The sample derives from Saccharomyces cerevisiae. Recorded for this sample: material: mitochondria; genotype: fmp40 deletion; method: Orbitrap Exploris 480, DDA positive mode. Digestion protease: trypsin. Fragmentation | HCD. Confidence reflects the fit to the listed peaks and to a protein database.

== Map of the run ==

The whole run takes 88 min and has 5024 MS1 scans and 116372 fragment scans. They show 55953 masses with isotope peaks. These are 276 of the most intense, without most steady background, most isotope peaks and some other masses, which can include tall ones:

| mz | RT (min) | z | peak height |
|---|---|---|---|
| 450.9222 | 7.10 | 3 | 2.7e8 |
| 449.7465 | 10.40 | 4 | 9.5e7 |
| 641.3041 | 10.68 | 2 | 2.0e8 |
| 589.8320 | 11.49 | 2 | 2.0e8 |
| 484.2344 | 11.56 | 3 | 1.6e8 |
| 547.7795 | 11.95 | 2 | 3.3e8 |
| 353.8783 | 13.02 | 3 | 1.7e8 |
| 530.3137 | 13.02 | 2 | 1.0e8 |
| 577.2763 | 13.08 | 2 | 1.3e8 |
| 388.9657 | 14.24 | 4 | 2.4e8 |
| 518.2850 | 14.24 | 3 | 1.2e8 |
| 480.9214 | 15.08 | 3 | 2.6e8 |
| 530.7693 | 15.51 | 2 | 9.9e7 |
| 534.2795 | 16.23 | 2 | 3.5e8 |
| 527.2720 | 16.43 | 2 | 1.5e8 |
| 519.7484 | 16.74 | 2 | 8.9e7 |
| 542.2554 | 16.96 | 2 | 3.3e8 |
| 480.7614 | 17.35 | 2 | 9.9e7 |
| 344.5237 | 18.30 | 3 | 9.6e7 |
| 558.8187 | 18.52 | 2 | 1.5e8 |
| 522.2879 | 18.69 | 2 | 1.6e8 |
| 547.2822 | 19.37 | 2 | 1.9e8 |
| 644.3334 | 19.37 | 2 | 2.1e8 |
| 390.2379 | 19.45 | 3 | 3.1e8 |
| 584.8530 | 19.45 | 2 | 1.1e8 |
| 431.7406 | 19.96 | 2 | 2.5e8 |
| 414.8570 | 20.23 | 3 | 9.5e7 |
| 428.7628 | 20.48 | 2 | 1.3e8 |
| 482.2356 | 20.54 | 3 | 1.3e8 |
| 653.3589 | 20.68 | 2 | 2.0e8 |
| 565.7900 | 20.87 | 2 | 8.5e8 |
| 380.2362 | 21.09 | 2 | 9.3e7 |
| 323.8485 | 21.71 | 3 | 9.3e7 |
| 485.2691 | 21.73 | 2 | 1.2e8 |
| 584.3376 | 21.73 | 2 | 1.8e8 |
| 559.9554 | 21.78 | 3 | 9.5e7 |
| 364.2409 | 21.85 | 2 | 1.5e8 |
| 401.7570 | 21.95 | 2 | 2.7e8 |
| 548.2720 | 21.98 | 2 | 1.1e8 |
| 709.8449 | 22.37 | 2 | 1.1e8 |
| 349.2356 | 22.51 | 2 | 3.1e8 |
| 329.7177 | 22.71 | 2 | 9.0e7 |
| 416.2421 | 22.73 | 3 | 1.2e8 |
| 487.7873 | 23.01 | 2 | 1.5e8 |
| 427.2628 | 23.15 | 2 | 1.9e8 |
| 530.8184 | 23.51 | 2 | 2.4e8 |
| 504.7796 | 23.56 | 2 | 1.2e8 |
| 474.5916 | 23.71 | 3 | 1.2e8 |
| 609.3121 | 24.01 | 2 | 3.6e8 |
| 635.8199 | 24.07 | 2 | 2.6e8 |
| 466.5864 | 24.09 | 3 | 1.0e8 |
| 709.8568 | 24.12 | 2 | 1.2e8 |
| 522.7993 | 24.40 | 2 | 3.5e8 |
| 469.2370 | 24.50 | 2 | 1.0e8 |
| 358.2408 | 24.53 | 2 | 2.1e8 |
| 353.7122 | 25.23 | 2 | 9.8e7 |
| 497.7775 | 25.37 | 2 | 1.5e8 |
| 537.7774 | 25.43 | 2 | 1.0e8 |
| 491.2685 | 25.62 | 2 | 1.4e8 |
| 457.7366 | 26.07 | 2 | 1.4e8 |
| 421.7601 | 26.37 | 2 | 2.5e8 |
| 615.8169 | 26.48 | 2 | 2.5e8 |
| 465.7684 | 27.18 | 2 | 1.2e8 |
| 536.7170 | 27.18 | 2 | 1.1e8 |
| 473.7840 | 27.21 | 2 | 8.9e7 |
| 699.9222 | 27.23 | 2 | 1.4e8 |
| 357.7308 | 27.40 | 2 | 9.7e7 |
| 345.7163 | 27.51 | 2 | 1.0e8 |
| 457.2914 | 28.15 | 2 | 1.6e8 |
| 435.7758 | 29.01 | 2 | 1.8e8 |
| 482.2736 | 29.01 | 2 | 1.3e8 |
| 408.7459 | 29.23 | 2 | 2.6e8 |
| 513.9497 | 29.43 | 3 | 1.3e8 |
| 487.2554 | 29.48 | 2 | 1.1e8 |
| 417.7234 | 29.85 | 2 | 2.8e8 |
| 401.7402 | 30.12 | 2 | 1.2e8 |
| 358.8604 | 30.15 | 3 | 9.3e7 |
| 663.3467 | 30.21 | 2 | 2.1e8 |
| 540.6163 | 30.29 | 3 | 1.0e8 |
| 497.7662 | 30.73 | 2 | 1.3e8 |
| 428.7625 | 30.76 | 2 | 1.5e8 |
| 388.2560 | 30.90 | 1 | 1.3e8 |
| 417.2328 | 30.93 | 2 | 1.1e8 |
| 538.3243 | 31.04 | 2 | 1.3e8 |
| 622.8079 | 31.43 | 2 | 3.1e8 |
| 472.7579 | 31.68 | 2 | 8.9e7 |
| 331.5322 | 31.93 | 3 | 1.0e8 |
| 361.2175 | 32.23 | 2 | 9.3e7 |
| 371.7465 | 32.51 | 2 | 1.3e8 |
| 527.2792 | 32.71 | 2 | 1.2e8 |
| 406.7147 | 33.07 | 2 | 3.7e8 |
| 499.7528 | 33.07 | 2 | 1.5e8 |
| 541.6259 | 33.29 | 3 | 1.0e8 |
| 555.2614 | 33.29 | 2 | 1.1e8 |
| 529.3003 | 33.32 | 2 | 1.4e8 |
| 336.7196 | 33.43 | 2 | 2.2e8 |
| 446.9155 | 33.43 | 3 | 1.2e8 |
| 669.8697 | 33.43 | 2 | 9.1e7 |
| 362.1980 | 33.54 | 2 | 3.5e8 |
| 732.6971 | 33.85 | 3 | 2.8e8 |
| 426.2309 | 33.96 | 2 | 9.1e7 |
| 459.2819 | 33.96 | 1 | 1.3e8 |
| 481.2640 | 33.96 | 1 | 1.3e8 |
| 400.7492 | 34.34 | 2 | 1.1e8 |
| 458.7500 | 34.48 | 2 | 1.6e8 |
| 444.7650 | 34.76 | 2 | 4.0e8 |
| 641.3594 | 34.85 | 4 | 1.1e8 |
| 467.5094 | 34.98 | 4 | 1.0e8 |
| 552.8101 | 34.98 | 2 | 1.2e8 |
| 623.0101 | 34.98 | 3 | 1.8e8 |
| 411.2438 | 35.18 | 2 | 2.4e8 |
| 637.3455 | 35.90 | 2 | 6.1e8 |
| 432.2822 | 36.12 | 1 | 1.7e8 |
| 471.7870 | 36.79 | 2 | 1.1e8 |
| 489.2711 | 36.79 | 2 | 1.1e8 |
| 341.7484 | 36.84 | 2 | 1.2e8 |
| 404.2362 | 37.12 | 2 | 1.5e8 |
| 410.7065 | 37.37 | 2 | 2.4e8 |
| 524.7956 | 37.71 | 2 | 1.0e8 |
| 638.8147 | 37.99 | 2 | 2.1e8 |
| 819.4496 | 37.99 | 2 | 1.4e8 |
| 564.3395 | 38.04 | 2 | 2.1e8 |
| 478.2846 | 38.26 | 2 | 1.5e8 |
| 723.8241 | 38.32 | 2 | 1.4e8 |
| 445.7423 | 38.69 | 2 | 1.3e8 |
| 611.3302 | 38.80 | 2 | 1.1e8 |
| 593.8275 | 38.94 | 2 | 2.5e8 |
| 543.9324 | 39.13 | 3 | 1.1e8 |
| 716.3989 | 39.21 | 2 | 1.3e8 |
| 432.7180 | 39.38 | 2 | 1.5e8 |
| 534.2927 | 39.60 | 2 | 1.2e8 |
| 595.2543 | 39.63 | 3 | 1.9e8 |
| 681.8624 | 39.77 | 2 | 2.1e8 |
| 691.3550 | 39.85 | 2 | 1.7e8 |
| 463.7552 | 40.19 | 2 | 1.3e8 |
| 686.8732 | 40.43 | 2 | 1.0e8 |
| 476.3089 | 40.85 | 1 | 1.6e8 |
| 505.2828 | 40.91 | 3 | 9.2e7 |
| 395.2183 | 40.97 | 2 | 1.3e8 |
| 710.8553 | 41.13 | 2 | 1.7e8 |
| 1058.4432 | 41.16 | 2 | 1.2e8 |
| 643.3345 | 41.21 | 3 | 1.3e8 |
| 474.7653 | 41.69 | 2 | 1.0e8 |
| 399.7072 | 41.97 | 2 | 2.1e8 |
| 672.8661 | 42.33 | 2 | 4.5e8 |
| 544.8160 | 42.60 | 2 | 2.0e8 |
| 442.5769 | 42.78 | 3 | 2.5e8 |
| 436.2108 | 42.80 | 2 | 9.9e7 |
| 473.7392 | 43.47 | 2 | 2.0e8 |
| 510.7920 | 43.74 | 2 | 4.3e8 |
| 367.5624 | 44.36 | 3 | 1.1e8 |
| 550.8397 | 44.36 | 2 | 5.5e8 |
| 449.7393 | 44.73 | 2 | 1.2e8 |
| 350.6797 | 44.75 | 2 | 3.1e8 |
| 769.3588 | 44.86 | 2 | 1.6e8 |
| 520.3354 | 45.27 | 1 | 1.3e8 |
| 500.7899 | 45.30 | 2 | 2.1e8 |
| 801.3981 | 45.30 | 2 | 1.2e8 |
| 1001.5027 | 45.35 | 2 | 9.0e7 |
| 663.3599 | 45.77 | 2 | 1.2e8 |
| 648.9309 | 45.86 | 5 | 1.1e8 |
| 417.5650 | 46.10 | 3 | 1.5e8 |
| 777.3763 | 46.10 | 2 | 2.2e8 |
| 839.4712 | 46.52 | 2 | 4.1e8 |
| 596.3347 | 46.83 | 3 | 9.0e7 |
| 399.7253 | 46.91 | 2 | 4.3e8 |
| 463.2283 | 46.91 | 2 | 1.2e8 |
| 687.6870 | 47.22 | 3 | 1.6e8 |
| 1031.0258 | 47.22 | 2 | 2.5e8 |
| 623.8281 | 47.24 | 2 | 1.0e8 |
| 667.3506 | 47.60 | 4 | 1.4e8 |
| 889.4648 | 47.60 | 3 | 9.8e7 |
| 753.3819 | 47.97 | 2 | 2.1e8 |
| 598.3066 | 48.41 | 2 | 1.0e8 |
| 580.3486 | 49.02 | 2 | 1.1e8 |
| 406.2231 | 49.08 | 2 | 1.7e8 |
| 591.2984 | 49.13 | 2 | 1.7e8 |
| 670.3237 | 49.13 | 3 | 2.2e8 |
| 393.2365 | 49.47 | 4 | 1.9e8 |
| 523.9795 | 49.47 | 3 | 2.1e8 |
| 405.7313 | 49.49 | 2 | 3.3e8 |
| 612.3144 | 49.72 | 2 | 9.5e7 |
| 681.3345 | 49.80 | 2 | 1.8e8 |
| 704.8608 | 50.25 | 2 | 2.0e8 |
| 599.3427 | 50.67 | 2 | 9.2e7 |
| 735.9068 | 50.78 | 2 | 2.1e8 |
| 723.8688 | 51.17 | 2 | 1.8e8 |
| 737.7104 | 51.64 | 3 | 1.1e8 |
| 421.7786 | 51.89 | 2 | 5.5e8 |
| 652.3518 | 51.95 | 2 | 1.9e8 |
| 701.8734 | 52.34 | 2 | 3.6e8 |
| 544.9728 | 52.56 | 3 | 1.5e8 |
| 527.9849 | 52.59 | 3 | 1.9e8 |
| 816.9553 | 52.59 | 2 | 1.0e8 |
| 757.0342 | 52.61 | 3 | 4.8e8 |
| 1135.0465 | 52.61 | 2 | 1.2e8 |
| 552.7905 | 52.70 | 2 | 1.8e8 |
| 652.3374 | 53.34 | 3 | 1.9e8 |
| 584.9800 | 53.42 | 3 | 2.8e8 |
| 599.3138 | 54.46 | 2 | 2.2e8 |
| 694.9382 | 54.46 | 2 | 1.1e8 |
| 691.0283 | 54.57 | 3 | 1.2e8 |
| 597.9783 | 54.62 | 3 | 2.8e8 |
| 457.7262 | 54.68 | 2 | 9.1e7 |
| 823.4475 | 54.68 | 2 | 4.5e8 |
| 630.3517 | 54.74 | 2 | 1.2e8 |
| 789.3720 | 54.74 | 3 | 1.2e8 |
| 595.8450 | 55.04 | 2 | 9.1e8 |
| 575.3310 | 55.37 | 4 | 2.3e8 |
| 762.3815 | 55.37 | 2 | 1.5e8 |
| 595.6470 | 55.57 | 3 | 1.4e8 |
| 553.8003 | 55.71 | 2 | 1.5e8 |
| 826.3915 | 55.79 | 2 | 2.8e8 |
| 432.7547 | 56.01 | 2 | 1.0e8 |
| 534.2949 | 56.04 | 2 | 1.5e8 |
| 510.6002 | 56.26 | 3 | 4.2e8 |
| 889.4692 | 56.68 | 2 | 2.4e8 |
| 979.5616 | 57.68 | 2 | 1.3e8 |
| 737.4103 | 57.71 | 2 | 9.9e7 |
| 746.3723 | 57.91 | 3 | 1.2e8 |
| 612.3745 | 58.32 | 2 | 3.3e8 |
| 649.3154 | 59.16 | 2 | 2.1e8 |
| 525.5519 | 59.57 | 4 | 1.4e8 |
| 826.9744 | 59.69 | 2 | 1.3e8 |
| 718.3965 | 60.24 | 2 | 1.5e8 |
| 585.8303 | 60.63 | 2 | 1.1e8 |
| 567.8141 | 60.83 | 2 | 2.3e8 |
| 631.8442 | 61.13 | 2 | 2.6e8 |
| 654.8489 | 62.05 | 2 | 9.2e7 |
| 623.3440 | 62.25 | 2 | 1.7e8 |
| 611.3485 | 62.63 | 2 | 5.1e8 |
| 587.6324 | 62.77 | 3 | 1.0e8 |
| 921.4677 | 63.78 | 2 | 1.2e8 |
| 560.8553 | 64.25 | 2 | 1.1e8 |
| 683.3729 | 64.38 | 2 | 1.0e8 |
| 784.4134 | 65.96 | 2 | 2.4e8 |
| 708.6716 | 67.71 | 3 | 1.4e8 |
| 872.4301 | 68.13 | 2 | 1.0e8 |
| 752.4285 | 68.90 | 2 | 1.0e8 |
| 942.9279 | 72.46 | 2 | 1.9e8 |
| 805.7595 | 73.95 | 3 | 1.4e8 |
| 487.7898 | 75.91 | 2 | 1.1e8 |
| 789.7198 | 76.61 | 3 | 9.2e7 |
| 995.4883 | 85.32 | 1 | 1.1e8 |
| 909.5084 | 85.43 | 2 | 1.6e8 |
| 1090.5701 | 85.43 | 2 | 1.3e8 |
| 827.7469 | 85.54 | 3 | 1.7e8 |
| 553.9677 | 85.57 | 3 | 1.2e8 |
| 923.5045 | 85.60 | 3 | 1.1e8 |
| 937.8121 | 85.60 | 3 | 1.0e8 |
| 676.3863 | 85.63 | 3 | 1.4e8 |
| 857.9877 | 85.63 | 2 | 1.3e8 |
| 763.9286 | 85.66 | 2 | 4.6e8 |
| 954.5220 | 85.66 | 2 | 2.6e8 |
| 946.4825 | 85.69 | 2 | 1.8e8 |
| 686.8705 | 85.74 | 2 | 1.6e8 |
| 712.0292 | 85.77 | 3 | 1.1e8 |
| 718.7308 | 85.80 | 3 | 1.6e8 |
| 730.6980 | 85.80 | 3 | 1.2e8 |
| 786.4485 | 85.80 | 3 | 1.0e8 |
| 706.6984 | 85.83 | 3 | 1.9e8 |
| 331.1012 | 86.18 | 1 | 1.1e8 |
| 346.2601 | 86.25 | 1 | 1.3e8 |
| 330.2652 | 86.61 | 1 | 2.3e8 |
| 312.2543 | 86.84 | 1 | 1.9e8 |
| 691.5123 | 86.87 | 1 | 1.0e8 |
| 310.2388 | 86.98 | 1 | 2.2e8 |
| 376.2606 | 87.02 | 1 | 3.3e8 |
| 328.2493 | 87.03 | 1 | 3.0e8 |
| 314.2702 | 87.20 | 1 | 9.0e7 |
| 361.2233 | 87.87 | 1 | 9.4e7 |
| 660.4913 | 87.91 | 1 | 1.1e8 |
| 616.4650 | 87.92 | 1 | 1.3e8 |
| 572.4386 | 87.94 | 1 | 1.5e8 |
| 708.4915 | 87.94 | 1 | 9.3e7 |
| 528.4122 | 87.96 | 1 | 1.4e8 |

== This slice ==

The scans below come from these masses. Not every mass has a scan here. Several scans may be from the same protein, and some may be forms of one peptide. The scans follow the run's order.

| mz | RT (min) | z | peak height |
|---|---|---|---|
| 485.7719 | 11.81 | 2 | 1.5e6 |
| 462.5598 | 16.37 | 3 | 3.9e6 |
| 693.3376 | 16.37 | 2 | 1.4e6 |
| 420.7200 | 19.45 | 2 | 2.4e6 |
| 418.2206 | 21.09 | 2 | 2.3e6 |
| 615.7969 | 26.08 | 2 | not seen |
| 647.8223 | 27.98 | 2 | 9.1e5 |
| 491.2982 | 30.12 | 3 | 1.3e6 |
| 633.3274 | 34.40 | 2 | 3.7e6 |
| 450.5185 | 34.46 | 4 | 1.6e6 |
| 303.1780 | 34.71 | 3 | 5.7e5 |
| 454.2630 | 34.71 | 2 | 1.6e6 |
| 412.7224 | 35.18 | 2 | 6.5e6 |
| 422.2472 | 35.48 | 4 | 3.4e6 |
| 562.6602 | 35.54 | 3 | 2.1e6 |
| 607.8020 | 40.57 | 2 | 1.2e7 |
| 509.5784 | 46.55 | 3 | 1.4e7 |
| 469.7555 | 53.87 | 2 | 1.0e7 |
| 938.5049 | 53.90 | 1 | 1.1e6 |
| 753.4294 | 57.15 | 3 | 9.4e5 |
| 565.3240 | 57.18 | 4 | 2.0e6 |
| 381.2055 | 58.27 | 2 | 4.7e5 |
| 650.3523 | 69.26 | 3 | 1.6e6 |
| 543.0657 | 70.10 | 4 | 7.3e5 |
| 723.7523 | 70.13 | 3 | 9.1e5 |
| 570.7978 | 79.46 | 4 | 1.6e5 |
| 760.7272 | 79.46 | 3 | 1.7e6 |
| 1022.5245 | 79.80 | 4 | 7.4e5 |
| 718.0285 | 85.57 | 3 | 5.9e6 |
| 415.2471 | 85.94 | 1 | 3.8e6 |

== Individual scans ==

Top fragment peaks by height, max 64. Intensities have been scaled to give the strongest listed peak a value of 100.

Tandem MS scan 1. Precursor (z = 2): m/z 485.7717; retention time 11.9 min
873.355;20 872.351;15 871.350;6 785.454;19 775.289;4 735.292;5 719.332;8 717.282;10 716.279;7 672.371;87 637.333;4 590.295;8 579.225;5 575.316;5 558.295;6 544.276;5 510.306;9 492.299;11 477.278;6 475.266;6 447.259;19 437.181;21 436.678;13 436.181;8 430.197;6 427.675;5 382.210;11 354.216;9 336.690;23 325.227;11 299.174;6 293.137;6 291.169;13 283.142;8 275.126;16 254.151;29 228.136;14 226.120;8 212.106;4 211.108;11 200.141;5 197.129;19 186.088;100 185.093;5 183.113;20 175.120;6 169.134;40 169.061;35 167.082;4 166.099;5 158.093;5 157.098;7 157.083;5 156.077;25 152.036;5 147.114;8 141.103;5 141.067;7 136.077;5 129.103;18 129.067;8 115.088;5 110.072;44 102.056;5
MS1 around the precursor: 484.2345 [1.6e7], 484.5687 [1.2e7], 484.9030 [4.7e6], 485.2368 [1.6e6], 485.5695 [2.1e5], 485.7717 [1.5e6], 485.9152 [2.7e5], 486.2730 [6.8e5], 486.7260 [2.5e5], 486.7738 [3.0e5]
Annotation: 147.114 [y1 +K], 291.169 [y3 +SG], 447.259 [y5 +GV], 575.316 [y6 +Q], 672.371 [y7 +P], 336.690 [y7²⁺], 785.454 [y8 +L], 186.088 [b2 +GQ], 299.174 [b3 +L], 129.103 [y1-H2O], 558.295 [y6-NH3], 169.061 [b2-NH3], 158.093 [a2], 283.142 [internal PQG], 382.210 [internal PQGV]
Shortlist:
#1 GQLPQGVSGK, 0.99

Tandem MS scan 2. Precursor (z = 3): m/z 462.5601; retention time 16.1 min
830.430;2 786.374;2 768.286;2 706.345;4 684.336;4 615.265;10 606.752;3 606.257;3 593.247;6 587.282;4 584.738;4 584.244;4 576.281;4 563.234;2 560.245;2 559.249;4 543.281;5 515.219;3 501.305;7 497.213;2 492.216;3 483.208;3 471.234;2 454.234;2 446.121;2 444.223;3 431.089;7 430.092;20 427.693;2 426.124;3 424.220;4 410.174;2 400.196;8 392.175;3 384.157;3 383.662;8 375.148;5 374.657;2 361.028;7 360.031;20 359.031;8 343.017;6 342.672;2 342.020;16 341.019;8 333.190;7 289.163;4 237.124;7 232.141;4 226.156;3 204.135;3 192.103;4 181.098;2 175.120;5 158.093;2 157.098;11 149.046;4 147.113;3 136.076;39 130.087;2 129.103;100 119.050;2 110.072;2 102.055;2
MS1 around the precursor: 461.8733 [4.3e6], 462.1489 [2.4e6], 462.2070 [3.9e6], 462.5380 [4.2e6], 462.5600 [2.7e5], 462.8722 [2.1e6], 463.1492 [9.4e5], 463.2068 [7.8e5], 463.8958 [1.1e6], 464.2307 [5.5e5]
Annotation: 147.113 [y1 +K], 501.305 [y4 +PKE], 830.430 [y7 +DDV], 129.103 [y1-H2O], 130.087 [y1-NH3], 471.234 [y8-NH3²⁺], 410.174 [b3-H2O], 768.286 [b6-H2O], 237.124 [a2], 102.055 [imm(E)], 136.076 [imm(Y)]
Shortlist:
#1 YTYQDDVPKEK, 0.90

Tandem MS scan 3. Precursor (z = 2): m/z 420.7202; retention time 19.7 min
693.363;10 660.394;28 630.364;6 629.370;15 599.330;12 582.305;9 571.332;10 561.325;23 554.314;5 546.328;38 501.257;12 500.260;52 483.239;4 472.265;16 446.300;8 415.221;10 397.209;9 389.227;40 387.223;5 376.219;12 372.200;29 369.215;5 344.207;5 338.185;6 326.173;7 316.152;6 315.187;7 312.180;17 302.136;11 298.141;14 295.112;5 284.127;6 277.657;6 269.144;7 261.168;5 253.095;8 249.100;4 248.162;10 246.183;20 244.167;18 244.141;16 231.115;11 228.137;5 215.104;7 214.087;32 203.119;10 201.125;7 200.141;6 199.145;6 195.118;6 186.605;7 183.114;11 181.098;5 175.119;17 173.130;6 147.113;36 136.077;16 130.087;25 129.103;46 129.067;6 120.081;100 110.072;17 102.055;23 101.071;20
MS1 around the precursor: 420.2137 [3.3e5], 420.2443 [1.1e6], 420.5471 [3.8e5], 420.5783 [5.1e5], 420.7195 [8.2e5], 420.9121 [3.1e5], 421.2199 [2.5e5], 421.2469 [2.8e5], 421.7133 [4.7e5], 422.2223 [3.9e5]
Annotation: 147.113 [y1 +K], 248.162 [y2 +T], 376.219 [y4 +GA], 546.328 [y6 +GL], 693.363 [y7 +M[+15.9949]], 295.112 [b2 +FM[+15.9949]], 129.103 [y1-H2O], 130.087 [y1-NH3], 231.115 [b2-CH4SO], 228.137 [internal GLG], 120.081 [imm(F)]
Shortlist:
#1 FM[+15.9949]GLGATK, 0.99
Probable co-eluting peptide: RSQQVVDSLVK (3+), giving 244.141 [b2], 246.183 [y2], 372.200 [b3], 446.300 [y4], 500.260 [b4], 561.325 [y5], 599.330 [b5], 660.394 [y6]

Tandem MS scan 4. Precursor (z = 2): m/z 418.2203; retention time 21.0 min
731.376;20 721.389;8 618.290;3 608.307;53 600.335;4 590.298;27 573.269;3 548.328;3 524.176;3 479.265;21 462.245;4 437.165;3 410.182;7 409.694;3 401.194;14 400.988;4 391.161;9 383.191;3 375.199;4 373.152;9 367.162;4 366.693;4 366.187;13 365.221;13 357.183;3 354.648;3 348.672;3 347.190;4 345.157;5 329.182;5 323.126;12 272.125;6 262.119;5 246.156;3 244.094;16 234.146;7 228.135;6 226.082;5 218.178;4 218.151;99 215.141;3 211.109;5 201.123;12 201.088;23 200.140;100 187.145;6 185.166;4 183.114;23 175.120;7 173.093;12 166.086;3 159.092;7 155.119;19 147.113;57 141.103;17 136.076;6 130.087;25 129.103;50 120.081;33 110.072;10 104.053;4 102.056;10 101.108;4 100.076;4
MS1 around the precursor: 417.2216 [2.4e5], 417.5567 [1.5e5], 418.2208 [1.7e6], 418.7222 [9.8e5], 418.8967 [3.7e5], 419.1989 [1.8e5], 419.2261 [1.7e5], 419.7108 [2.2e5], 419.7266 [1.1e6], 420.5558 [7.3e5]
Annotation: 147.113 [y1 +K], 218.151 [y2 +A], 365.221 [y3 +F], 479.265 [y4 +N], 608.307 [y5 +E], 721.389 [y6 +I], 228.135 [b2 +NI], 357.183 [b3 +E], 618.290 [b5 +NF], 129.103 [y1-H2O], 130.087 [y1-NH3], 201.123 [y2-NH3], 590.298 [y5-H2O], 211.109 [b2-NH3], 200.140 [a2], 329.182 [a3], 226.082 [internal EN-H2O], 244.094 [internal EN], 262.119 [internal NF], 373.152 [internal ENF-H2O], 391.161 [internal ENF], 101.108 [imm(K)], 102.056 [imm(E)], 120.081 [imm(F)]
Shortlist:
#1 NIENFAK, 0.99

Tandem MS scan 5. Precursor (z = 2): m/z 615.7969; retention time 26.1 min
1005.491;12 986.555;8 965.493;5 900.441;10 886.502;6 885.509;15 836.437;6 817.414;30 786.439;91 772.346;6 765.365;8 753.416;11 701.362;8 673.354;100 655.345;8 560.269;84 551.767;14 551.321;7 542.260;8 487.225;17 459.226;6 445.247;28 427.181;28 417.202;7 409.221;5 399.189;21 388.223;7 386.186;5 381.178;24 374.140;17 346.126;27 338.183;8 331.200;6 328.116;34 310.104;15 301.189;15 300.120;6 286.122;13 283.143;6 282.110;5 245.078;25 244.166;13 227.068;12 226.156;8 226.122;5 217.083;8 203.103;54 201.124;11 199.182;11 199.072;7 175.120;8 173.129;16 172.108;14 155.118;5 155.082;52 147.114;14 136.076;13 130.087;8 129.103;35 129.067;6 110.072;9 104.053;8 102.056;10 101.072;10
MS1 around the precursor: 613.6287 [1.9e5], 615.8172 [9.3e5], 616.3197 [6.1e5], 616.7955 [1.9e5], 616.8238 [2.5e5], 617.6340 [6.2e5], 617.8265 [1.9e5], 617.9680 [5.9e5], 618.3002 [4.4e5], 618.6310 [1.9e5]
Annotation: 203.103 [y2 +PS], 331.200 [y3 +K], 817.414 [y7], 409.221 [y7²⁺], 1005.491 [y9 +GM], 551.767 [y10²⁺ +P], 129.067 [b2 +GA], 226.122 [b3 +P], 283.143 [b4 +G], 753.416 [y7-CH4SO], 101.072 [a2], 102.056 [imm(E)], 104.053 [imm(M)]
Shortlist:
#1 GAPGMPEM[+15.9949]LKPS, 0.60

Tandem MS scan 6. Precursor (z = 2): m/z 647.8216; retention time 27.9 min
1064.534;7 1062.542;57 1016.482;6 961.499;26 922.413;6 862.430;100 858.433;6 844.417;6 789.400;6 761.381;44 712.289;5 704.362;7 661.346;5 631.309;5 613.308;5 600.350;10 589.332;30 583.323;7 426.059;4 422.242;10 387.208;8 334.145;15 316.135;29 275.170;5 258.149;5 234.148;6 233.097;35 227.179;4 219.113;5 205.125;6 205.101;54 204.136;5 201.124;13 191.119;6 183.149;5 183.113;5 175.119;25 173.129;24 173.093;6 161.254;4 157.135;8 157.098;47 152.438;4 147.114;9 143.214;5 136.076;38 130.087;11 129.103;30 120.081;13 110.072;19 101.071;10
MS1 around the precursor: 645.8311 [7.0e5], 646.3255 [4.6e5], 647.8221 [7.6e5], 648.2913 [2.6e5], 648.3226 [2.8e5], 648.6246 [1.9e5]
Annotation: 175.119 [y1 +R], 589.332 [y5], 704.362 [y6 +D], 761.381 [y7 +G], 862.430 [y8 +T], 961.499 [y9 +V], 1062.542 [y10 +T], 233.097 [b2 +TM], 334.145 [b3 +T], 844.417 [y8-H2O], 316.135 [b3-H2O], 205.101 [a2], 173.129 [internal TV-CO], 183.113 [internal TV-H2O], 201.124 [internal TV]
Shortlist:
#1 TMTVTGDTLAER, 0.99

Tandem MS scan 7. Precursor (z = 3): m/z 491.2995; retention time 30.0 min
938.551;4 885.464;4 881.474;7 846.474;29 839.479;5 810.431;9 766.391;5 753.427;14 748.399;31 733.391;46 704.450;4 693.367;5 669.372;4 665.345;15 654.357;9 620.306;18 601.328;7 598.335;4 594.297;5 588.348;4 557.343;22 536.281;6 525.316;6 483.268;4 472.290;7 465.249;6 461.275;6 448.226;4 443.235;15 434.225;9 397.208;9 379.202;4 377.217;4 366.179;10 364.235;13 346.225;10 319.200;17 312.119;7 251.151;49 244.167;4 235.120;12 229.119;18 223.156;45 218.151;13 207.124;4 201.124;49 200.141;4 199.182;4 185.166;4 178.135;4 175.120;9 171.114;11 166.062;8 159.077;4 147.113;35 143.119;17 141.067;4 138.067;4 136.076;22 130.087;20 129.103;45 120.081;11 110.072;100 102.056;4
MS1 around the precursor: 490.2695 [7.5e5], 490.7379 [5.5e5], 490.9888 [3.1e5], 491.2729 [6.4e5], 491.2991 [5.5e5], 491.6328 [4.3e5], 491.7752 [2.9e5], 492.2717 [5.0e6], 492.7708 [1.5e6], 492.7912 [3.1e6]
Annotation: 147.113 [y1 +K], 461.275 [y5], 598.335 [y6 +H], 669.372 [y7 +A], 839.479 [y9 +AV], 938.551 [y10 +V], 171.114 [b2 +AV], 704.450 [b7], 129.103 [y1-H2O], 130.087 [y1-NH3], 143.119 [a2], 364.235 [internal LHL], 110.072 [imm(H)]
Shortlist:
#1 AVLHLVAVAHSAGVK, 0.90

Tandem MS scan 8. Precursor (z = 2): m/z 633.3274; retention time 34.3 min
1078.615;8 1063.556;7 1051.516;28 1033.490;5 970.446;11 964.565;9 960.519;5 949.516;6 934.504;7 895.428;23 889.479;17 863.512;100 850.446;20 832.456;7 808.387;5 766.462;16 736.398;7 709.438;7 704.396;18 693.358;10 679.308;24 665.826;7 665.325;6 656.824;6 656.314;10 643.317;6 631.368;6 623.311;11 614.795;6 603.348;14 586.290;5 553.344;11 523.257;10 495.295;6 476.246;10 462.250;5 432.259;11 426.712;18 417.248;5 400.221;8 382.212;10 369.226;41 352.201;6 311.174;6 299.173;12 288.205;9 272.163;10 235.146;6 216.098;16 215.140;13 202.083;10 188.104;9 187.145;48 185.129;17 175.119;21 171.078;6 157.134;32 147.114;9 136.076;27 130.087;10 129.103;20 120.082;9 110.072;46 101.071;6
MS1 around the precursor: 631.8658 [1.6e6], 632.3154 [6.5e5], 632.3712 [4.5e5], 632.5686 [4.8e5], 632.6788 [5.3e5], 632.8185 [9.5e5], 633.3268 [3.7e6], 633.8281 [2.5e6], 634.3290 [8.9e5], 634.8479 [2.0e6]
Annotation: 147.114 [y1 +K], 523.257 [y5], 693.358 [y7 +GI], 808.387 [y8 +D], 895.428 [y9 +S], 1051.516 [y11 +GV], 215.140 [b2 +TI], 272.163 [b3 +G], 129.103 [y1-H2O], 130.087 [y1-NH3], 1033.490 [y11-H2O], 187.145 [a2]
Shortlist:
#1 TIGVSDGISMGTK, 0.99

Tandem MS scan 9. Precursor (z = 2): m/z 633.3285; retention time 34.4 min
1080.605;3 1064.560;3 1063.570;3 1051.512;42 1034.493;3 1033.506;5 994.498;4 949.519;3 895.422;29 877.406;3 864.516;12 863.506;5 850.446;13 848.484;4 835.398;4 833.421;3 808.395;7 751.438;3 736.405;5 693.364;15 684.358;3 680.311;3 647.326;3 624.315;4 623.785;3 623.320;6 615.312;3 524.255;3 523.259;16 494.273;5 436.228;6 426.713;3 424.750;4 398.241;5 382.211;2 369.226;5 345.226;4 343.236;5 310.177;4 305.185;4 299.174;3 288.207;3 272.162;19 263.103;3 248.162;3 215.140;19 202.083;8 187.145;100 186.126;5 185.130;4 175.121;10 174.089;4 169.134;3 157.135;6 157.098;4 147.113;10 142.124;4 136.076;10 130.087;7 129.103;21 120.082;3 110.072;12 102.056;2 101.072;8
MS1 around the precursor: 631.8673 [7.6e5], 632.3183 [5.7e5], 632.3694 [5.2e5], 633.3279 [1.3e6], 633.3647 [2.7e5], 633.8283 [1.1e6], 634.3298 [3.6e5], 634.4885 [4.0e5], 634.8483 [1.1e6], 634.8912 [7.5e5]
The same precursor as scan 8 and at about the same time. The peaks in common include that scan's b2, b3, y1, y5, y7, y8, y9 and y11.
Annotation: 147.113 [y1 +K], 248.162 [y2 +T], 305.185 [y3 +G], 436.228 [y4 +M], 523.259 [y5 +S], 693.364 [y7 +GI], 808.395 [y8 +D], 895.422 [y9 +S], 994.498 [y10 +V], 1051.512 [y11 +G], 215.140 [b2 +TI], 272.162 [b3 +G], 129.103 [y1-H2O], 130.087 [y1-NH3], 877.406 [y9-H2O], 1033.506 [y11-H2O], 1034.493 [y11-NH3], 187.145 [a2], 624.315 [prec-H2O²⁺], 157.098 [internal GV]
Shortlist:
#1 TIGVSDGISMGTK, 0.99

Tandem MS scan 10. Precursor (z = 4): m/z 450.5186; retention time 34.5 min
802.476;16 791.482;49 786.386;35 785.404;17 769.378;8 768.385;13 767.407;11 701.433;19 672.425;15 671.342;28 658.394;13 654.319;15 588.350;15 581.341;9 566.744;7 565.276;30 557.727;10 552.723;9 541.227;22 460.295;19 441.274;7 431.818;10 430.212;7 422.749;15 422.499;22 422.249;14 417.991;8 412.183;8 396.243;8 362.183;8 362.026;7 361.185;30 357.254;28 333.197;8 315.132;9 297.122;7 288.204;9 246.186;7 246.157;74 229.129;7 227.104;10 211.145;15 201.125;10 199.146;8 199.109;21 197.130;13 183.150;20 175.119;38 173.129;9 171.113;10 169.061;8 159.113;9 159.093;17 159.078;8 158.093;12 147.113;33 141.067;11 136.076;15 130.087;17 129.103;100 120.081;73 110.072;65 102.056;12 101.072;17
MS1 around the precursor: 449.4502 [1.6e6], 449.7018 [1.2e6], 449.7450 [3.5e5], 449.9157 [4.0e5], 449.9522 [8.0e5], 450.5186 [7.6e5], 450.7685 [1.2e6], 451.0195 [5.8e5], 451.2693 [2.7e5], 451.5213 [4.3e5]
Annotation: 147.113 [y1 +K], 357.254 [y3 +PI], 581.341 [y5 +SH], 791.482 [y7 +PL], 396.243 [y7²⁺], 460.295 [y8²⁺ +K], 422.249 [y15⁴⁺], 211.145 [b2 +LP], 654.319 [b6], 767.407 [b7 +I], 129.103 [y1-H2O], 130.087 [y1-NH3], 183.150 [a2], 297.122 [internal EGQ-H2O], 315.132 [internal EGQ], 412.183 [internal PEGQ], 541.227 [internal PEGQE], 101.072 [imm(Q)], 102.056 [imm(E)], 110.072 [imm(H)], 422.499 [y15⁴⁺ iso1], 422.749 [y15⁴⁺ iso2]
Shortlist:
#1 LPEGQEIIKPLSHPIK, 0.99

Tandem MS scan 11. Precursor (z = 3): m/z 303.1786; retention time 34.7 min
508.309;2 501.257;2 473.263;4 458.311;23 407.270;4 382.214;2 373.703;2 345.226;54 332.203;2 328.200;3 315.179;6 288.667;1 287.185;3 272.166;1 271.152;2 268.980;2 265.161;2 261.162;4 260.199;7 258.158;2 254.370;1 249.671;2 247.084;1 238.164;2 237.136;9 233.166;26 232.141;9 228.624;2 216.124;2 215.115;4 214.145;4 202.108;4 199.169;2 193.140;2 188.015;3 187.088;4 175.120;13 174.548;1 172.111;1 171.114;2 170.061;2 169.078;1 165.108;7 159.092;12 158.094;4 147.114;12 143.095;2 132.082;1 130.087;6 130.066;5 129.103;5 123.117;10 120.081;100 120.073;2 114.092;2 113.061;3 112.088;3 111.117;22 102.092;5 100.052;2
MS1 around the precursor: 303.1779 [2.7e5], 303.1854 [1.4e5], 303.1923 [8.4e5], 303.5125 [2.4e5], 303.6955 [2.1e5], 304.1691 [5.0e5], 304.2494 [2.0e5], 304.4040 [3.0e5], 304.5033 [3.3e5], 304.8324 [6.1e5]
Annotation: 147.114 [y1 +K], 260.199 [y2 +L], 407.270 [y3 +F], 258.158 [b2 +RT], 315.179 [b3 +G], 158.094 [b3²⁺], 501.257 [b4 +W], 129.103 [y1-H2O], 130.087 [y1-NH3], 288.667 [y4-NH3²⁺], 287.185 [a3], 473.263 [a4], 112.088 [imm(R-NH3)], 120.081 [imm(F)], 159.092 [imm(W)]
Shortlist:
#1 RTGWFLK, 0.95

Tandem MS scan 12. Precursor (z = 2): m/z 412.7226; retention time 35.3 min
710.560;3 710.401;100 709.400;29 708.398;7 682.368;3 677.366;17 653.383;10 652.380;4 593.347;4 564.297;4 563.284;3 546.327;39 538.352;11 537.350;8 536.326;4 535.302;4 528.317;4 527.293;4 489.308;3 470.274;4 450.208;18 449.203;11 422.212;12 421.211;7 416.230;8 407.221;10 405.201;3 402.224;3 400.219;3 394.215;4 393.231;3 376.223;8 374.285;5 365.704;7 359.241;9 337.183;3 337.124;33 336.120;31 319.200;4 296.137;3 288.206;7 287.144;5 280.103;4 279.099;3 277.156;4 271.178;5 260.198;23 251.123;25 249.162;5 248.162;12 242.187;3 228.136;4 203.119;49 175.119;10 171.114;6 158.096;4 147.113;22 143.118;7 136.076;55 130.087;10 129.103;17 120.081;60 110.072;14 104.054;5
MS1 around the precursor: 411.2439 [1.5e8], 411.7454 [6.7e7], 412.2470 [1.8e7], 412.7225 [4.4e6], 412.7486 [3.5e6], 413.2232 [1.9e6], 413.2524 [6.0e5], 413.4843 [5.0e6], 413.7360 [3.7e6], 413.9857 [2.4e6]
Relative to scan 3, this peptide measures about 16.00 Da lighter. Recurring here: scan 3's y1, y2, y4 and y6. Moved by the same mass: that scan's y7 to 677.366.
Annotation: 147.113 [y1 +K], 248.162 [y2 +T], 319.200 [y3 +A], 376.223 [y4 +G], 489.308 [y5 +L], 546.327 [y6 +G], 677.366 [y7 +M], 129.103 [y1-H2O], 130.087 [y1-NH3], 528.317 [y6-H2O], 251.123 [a2], 228.136 [internal GLG], 104.054 [imm(M)], 120.081 [imm(F)]
Shortlist:
#1 FMGLGATK, 0.99

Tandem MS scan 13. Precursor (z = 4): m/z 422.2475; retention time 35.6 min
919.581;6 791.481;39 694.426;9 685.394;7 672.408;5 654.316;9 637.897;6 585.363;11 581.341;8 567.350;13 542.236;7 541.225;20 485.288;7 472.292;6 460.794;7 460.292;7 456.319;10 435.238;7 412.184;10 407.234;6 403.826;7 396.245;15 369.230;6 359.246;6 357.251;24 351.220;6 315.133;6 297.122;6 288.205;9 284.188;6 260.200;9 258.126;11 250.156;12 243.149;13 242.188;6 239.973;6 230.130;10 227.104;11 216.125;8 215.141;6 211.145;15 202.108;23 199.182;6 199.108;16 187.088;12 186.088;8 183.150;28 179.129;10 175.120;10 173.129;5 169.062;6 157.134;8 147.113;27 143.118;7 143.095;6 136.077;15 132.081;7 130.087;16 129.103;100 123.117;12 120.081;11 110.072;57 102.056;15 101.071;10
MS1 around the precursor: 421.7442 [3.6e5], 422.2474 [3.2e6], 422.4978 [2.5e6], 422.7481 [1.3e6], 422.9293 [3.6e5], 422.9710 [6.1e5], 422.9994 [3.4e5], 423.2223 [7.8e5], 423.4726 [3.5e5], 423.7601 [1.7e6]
Relative to scan 10, this peptide measures about 113.08 Da lighter. The peaks in common include that scan's y1, y3, y5, y7, y7²⁺ and y8²⁺. Shifted by that mass: scan 10's b6 to 541.225 (b5 here), b7 to 654.316 (b6 here).
Annotation: 147.113 [y1 +K], 260.200 [y2 +I], 357.251 [y3 +P], 179.129 [y3²⁺], 581.341 [y5 +SH], 694.426 [y6 +L], 791.481 [y7 +P], 396.245 [y7²⁺], 919.581 [y8 +K], 460.292 [y8²⁺], 637.897 [y11²⁺ +EII], 227.104 [b2 +PE], 412.184 [b4 +GQ], 541.225 [b5 +E], 654.316 [b6 +I], 129.103 [y1-H2O], 130.087 [y1-NH3], 242.188 [y2-H2O], 199.108 [a2], 297.122 [internal EGQ-H2O], 315.133 [internal EGQ], 435.238 [internal PLSH], 101.071 [imm(Q)], 102.056 [imm(E)], 110.072 [imm(H)], 460.794 [y8²⁺ iso1]
Shortlist:
#1 PEGQEIIKPLSHPIK, 0.99

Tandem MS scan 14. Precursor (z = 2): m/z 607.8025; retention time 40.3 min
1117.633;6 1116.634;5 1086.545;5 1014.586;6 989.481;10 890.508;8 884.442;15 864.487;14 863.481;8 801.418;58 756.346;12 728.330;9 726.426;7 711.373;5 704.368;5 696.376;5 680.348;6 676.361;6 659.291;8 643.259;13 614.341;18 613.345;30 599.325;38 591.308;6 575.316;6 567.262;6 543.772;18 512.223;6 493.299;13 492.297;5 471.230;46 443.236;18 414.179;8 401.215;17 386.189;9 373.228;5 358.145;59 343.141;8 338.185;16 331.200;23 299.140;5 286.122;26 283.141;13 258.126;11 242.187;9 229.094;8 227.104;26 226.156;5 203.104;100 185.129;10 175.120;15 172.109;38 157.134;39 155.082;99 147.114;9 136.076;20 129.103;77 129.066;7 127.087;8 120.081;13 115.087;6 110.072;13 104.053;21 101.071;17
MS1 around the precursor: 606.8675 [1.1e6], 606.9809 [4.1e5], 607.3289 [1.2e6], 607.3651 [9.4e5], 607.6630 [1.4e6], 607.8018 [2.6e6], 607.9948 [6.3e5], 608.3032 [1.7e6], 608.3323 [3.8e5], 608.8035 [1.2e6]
Annotation: 203.104 [y2 +PS], 331.200 [y3 +K], 575.316 [y5 +ML], 704.368 [y6 +E], 801.418 [y7 +P], 401.215 [y7²⁺], 989.481 [y9 +GM], 1086.545 [y10 +P], 543.772 [y10²⁺], 129.066 [b2 +GA], 283.141 [b4 +PG], 414.179 [b5 +M], 101.071 [a2], 386.189 [a5], 286.122 [internal PGM], 358.145 [internal MPE], 373.228 [internal MLK], 471.230 [internal PEML], 512.223 [internal PGMPE], 599.325 [internal PEMLK], 643.259 [internal PGMPEM], 696.376 [internal PEMLKP], 104.053 [imm(M)]
Shortlist:
#1 GAPGMPEMLKPS, 0.99

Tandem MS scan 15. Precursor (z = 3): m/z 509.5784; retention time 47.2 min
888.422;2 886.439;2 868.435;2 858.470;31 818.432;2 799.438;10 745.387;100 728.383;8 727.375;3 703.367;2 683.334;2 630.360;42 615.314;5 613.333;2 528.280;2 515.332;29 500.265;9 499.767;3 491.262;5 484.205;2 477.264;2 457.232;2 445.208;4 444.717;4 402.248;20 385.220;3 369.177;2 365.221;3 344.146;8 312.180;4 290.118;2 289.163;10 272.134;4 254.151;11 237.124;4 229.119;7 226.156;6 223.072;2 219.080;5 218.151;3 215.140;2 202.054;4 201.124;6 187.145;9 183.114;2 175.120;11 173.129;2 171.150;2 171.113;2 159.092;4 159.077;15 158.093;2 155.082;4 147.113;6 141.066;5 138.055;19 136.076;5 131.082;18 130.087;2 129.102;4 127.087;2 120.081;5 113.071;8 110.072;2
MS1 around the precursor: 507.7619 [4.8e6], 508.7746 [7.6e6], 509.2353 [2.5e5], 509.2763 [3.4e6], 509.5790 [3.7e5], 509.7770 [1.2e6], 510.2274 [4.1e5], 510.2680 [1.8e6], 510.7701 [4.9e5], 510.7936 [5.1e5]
Annotation: nothing assigned
Shortlist: not identified
A peptide near this m/z would explain some peaks: GTIDDLLNR (2+), giving 159.077 [b2], 175.120 [y1], 289.163 [y2], 402.248 [y3], 515.332 [y4], 630.360 [y5], 728.383 [b7], 745.387 [y6], 858.470 [y7]

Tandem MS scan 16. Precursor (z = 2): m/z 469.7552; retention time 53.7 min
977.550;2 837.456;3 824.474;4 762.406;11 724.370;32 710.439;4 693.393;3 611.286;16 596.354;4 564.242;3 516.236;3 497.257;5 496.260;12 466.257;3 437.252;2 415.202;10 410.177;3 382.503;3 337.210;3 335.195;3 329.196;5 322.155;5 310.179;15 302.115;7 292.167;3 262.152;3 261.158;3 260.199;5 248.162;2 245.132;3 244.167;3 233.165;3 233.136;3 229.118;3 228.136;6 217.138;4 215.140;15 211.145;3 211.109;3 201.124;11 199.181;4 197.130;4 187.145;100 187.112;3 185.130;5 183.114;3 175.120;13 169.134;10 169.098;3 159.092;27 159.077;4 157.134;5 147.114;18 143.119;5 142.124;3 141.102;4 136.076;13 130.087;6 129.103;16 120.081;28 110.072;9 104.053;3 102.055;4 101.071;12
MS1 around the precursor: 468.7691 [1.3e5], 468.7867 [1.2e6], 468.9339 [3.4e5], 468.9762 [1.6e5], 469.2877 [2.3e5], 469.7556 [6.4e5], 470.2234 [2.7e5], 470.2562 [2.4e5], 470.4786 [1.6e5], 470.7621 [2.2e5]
Annotation: 147.114 [y1 +K], 310.179 [y2 +Y], 496.260 [y3 +W], 611.286 [y4 +D], 724.370 [y5 +I], 837.456 [y6 +L], 215.140 [b2 +TL], 129.103 [y1-H2O], 130.087 [y1-NH3], 292.167 [y2-H2O], 197.130 [b2-H2O], 187.145 [a2], 201.124 [internal ID-CO], 229.118 [internal ID], 302.115 [internal DW], 415.202 [internal IDW], 136.076 [imm(Y)], 159.092 [imm(W)]
Shortlist:
#1 TLIDWYK, 0.99

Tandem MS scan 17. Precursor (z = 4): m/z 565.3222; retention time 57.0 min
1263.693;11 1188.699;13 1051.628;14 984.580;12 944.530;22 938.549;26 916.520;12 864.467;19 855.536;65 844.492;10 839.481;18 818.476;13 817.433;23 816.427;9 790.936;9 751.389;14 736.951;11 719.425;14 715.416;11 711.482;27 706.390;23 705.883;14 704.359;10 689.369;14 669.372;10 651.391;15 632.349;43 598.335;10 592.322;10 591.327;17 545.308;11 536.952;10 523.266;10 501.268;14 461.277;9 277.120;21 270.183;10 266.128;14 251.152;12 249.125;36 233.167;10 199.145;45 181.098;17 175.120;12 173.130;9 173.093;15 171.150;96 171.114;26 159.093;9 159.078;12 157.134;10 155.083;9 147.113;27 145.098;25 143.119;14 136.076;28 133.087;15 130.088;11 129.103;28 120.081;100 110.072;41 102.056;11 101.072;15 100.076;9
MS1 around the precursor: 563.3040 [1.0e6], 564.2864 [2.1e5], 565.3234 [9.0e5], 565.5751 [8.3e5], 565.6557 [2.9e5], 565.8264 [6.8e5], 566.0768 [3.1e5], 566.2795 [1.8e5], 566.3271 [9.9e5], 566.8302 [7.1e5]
Against scan 7, the neutral mass is about 786.38 Da heavier. The peaks in common include that scan's y1, y5, y6, y7, y9 and y10.
Annotation: 147.113 [y1 +K], 461.277 [y5], 598.335 [y6 +H], 669.372 [y7 +A], 839.481 [y9 +AV], 938.549 [y10 +V], 1051.628 [y11 +L], 1188.699 [y12 +H], 651.391 [y13²⁺ +L], 944.530 [y20²⁺], 199.145 [b2 +VV], 270.183 [b3 +A], 129.103 [y1-H2O], 130.088 [y1-NH3], 171.150 [a2], 110.072 [imm(H)]
Shortlist:
#1 VVATGGSTNAVLHLVAVAHSAGVK, 0.99

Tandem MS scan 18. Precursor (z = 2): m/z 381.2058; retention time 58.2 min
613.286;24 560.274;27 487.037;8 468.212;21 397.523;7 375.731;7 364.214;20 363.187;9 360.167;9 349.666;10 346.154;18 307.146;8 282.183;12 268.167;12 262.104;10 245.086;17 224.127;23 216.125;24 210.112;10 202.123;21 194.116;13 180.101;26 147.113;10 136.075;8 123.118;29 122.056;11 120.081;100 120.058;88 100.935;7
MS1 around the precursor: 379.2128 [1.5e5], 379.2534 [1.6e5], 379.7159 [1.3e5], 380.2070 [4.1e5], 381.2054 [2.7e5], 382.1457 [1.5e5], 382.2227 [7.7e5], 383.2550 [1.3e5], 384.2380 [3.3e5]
Annotation: nothing assigned
Shortlist: unassigned

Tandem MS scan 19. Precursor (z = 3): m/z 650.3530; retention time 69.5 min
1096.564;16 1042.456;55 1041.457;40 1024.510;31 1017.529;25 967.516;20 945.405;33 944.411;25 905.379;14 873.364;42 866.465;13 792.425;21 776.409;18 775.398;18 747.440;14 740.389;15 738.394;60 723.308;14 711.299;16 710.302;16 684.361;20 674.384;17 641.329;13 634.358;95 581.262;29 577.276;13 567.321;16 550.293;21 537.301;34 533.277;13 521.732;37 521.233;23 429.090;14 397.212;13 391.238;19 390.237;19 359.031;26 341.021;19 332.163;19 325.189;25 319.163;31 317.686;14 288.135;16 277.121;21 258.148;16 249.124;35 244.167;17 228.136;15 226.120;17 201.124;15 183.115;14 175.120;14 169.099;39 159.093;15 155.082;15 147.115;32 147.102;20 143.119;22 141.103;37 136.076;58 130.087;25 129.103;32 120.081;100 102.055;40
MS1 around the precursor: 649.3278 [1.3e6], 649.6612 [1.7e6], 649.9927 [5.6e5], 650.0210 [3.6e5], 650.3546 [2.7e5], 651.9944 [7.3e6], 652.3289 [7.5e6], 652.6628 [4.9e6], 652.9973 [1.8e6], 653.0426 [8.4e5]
Annotation: 147.115 [y1 +K], 390.237 [y4 +SGV], 537.301 [y5 +F], 634.358 [y6 +P], 317.686 [y6²⁺], 747.440 [y7 +I], 201.124 [b2 +IS], 684.361 [b7], 129.103 [y1-H2O], 130.087 [y1-NH3], 738.394 [y14-NH3²⁺], 183.115 [b2-H2O], 866.465 [b9-H2O], 967.516 [b10-H2O], 332.163 [internal PFS], 397.212 [internal PAEV], 102.055 [imm(E)], 120.081 [imm(F)]
Shortlist:
#1 ISSPAEVLSTSEIPFSGVK picked at isotope +1, 0.90

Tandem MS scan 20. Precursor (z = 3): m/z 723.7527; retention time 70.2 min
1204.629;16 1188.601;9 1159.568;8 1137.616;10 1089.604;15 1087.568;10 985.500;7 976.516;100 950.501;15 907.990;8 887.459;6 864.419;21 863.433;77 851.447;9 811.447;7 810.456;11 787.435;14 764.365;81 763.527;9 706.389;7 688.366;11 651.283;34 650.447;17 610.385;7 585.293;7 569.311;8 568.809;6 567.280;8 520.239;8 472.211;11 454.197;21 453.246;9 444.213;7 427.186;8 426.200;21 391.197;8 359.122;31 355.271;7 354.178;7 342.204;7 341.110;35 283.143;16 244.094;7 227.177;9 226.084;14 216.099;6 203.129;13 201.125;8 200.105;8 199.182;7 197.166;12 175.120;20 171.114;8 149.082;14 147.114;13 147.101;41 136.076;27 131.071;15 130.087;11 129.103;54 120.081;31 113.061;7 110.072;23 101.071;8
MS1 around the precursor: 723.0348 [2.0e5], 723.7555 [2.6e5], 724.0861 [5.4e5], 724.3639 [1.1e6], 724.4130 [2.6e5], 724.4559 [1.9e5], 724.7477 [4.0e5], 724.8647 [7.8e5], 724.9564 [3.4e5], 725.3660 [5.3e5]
Annotation: 147.114 [y1 +K], 688.366 [y7], 787.435 [y8 +V], 950.501 [y9 +Y], 1087.568 [y10 +H], 1188.601 [y11 +T], 851.447 [y16²⁺], 907.990 [y17²⁺ +I], 355.271 [b3 +KLI], 610.385 [b11²⁺], 129.103 [y1-H2O], 130.087 [y1-NH3], 110.072 [imm(H)], 136.076 [imm(Y)]
Shortlist:
#1 KLIIDLATLTHYVSGPNSVK, 0.90

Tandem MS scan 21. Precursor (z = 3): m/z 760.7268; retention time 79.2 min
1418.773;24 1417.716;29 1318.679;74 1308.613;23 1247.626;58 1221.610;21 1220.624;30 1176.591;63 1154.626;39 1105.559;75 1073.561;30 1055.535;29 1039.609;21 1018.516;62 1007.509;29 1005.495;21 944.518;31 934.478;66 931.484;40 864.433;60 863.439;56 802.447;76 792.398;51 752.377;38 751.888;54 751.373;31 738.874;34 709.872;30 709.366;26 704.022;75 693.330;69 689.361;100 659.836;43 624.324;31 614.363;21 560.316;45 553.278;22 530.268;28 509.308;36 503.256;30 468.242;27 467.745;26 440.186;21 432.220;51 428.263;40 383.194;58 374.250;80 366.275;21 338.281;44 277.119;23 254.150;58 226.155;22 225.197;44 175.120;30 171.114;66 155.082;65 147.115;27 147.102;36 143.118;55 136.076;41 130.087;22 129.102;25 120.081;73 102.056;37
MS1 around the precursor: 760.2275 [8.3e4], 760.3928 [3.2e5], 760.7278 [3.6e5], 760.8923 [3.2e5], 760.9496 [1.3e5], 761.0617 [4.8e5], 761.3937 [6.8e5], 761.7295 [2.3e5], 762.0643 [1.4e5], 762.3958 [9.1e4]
Annotation: 147.115 [y1 +K], 374.250 [y3 +AR], 560.316 [y5 +AD], 689.361 [y6 +E], 802.447 [y7 +I], 931.484 [y8 +E], 1018.516 [y9 +S], 1105.559 [y10 +S], 553.278 [y10²⁺], 1176.591 [y11 +A], 1247.626 [y12 +A], 624.324 [y12²⁺], 1318.679 [y13 +A], 659.836 [y13²⁺], 1417.716 [y14 +V], 709.366 [y14²⁺], 864.433 [y16²⁺ +FY], 1055.535 [y20²⁺], 704.022 [y20³⁺], 171.114 [b2 +VA], 863.439 [b8], 129.102 [y1-H2O], 130.087 [y1-NH3], 143.118 [a2], 155.082 [internal PG], 254.150 [internal PGV], 277.119 [internal EF], 383.194 [internal PGVE], 440.186 [internal EFY], 693.330 [internal PGVEFY], 102.056 [imm(E)], 120.081 [imm(F)], 136.076 [imm(Y)], 709.872 [y14²⁺ iso1]
Shortlist:
#1 VAPGVEFYVAAASSEIEADARK, 0.99

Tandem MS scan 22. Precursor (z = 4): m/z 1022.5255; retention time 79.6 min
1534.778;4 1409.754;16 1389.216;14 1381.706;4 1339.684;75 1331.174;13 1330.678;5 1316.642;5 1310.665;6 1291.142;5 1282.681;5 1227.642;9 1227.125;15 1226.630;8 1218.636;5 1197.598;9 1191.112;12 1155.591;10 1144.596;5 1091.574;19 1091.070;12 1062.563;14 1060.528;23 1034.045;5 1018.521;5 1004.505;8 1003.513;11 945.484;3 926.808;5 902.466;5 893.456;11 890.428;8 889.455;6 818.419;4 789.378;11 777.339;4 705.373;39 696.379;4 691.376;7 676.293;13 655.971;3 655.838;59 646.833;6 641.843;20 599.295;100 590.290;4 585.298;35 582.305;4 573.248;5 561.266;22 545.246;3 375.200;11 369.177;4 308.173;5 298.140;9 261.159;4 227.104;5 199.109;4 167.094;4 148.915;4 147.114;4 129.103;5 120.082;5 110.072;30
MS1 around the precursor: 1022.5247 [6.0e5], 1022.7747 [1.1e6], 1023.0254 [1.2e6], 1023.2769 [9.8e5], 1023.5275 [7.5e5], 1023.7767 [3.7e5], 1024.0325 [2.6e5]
Annotation: 147.114 [y1 +K], 261.159 [y2 +N], 375.200 [y3 +N], 561.266 [y5 +AD], 676.293 [y6 +D], 789.378 [y7 +I], 902.466 [y8 +I], 1144.596 [y10 +EI], 1316.642 [y12 +GD], 1034.045 [y19²⁺], 1062.563 [y20²⁺ +G], 1091.070 [y21²⁺ +G], 1155.591 [y22²⁺ +E], 1191.112 [y23²⁺ +A], 1226.630 [y24²⁺ +A], 1291.142 [y25²⁺ +E], 1339.684 [y26²⁺ +P], 893.456 [y26³⁺], 1389.216 [y27²⁺ +V], 573.248 [b6], 777.339 [b8 +GF], 890.428 [b9 +L], 1003.513 [b10 +I], 1060.528 [b11 +G], 1197.598 [b12 +H], 599.295 [b12²⁺], 1310.665 [b13 +I], 655.838 [b13²⁺], 1409.754 [b14 +V], 705.373 [b14²⁺], 818.419 [b16²⁺ +PE], 889.455 [b18²⁺ +AA], 129.103 [y1-H2O], 1330.678 [y26-H2O²⁺], 1331.174 [y26-NH3²⁺], 590.290 [b12-H2O²⁺], 646.833 [b13-H2O²⁺], 696.379 [b14-H2O²⁺], 1282.681 [a13], 199.109 [internal PE-CO], 227.104 [internal PE], 298.140 [internal PEA], 308.173 [internal IGH], 369.177 [internal PEAA], 110.072 [imm(H)], 120.082 [imm(F)], 1091.574 [y21²⁺ iso1], 1227.125 [y24²⁺ iso1]
Shortlist:
#1 FSGGSHGFLIGHIVPEAAEGGPIGLVRDGDEIIIDADNNK, 0.99

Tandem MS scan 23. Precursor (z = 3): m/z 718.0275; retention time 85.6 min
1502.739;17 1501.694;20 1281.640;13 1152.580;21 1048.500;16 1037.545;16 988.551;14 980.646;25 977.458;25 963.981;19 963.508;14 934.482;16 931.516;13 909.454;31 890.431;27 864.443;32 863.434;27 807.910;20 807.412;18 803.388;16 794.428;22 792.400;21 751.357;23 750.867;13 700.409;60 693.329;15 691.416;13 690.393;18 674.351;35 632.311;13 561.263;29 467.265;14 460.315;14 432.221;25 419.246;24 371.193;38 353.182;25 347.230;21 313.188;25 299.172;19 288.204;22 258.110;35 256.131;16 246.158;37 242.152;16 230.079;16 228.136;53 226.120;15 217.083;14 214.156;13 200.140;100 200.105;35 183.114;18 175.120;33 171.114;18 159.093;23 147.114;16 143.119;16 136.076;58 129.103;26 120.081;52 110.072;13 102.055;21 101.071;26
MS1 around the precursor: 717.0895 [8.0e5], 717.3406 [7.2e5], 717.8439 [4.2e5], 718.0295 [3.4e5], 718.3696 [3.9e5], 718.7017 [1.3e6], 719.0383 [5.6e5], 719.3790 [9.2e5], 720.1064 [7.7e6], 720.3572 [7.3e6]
Compared with scan 21, this peptide measures about 128.10 Da lighter. The peaks in common include scan 21's b2 and b8. Moved by the same mass: that scan's y3 to 246.158 (y2 here), y5 to 432.221 (y4 here), y6 to 561.263 (y5 here), y7 to 674.351 (y6 here), y8 to 803.388 (y7 here).
Annotation: 175.120 [y1 +R], 246.158 [y2 +A], 432.221 [y4 +AD], 561.263 [y5 +E], 674.351 [y6 +I], 803.388 [y7 +E], 890.431 [y8 +S], 977.458 [y9 +S], 1048.500 [y10 +A], 171.114 [b2 +VA], 863.434 [b8], 143.119 [a2], 226.120 [internal APG], 242.152 [internal VAA], 258.110 [internal ADA], 313.188 [internal VAAA], 693.329 [internal PGVEFY], 102.055 [imm(E)], 120.081 [imm(F)], 136.076 [imm(Y)]
Shortlist:
#1 VAPGVEFYVAAASSEIEADAR, 0.99

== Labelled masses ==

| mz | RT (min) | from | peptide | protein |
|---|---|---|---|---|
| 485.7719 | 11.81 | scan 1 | GQLPQGVSGK | LYS4 |
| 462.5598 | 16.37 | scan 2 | YTYQDDVPKEK | LYS4 |
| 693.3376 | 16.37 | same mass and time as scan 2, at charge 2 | YTYQDDVPKEK | LYS4 |
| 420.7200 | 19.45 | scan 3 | FM[+15.9949]GLGATK | LYS4 |
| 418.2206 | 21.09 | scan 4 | NIENFAK | LYS4 |
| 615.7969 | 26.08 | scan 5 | GAPGMPEM[+15.9949]LKPS (uncertain) | ILV3, if the peptide is right |
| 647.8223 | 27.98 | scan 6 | TMTVTGDTLAER | ILV3 |
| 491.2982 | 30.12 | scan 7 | AVLHLVAVAHSAGVK | ILV3 |
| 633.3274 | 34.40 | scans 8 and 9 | TIGVSDGISMGTK | ILV3 |
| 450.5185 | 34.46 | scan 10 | LPEGQEIIKPLSHPIK | ILV3 |
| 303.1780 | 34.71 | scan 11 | RTGWFLK | LYS4 |
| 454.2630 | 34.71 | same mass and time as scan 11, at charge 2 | RTGWFLK | LYS4 |
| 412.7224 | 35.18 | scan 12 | FMGLGATK | LYS4 |
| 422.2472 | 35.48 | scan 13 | PEGQEIIKPLSHPIK | ILV3 |
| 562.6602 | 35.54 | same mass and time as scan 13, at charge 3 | PEGQEIIKPLSHPIK | ILV3 |
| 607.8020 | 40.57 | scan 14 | GAPGMPEMLKPS | ILV3 |
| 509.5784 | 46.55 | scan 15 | unlabelled | - |
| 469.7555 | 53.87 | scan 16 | TLIDWYK | LYS4 |
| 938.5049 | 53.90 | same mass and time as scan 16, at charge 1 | TLIDWYK | LYS4 |
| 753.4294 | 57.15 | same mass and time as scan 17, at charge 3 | VVATGGSTNAVLHLVAVAHSAGVK | ILV3 |
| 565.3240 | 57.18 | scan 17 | VVATGGSTNAVLHLVAVAHSAGVK | ILV3 |
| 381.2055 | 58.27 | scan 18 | unlabelled | - |
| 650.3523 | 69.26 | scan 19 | ISSPAEVLSTSEIPFSGVK picked at isotope +1 | LYS4 |
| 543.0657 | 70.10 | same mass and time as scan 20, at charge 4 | KLIIDLATLTHYVSGPNSVK | LYS4 |
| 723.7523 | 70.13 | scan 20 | KLIIDLATLTHYVSGPNSVK | LYS4 |
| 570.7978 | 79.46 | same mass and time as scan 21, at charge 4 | VAPGVEFYVAAASSEIEADARK | LYS4 |
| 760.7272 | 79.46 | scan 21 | VAPGVEFYVAAASSEIEADARK | LYS4 |
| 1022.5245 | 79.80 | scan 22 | FSGGSHGFLIGHIVPEAAEGGPIGLVRDGDEIIIDADNNK | ILV3 |
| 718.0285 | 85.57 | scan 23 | VAPGVEFYVAAASSEIEADAR | LYS4 |
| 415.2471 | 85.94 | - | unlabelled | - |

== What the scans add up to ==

- Scans 1, 2, 3, 4, 11, 12, 16, 19, 20, 21 and 23: 10 peptides of Homoaconitase, mitochondrial (LYS4, P49367). These scans cover residues 67-74, 102-108, 186-195, 252-258, 298-317, 367-388, 460-478, 534-544 and 638-644 of its 693 residues.
- Scans 6, 7, 8, 9, 10, 13, 14, 17 and 22: 8 peptides of Dihydroxy-acid dehydratase, mitochondrial (ILV3, P39522). These scans cover residues 97-109, 291-314, 367-378, 385-400, 468-479 and 499-538 of its 585 residues. Scan 5 may belong here too.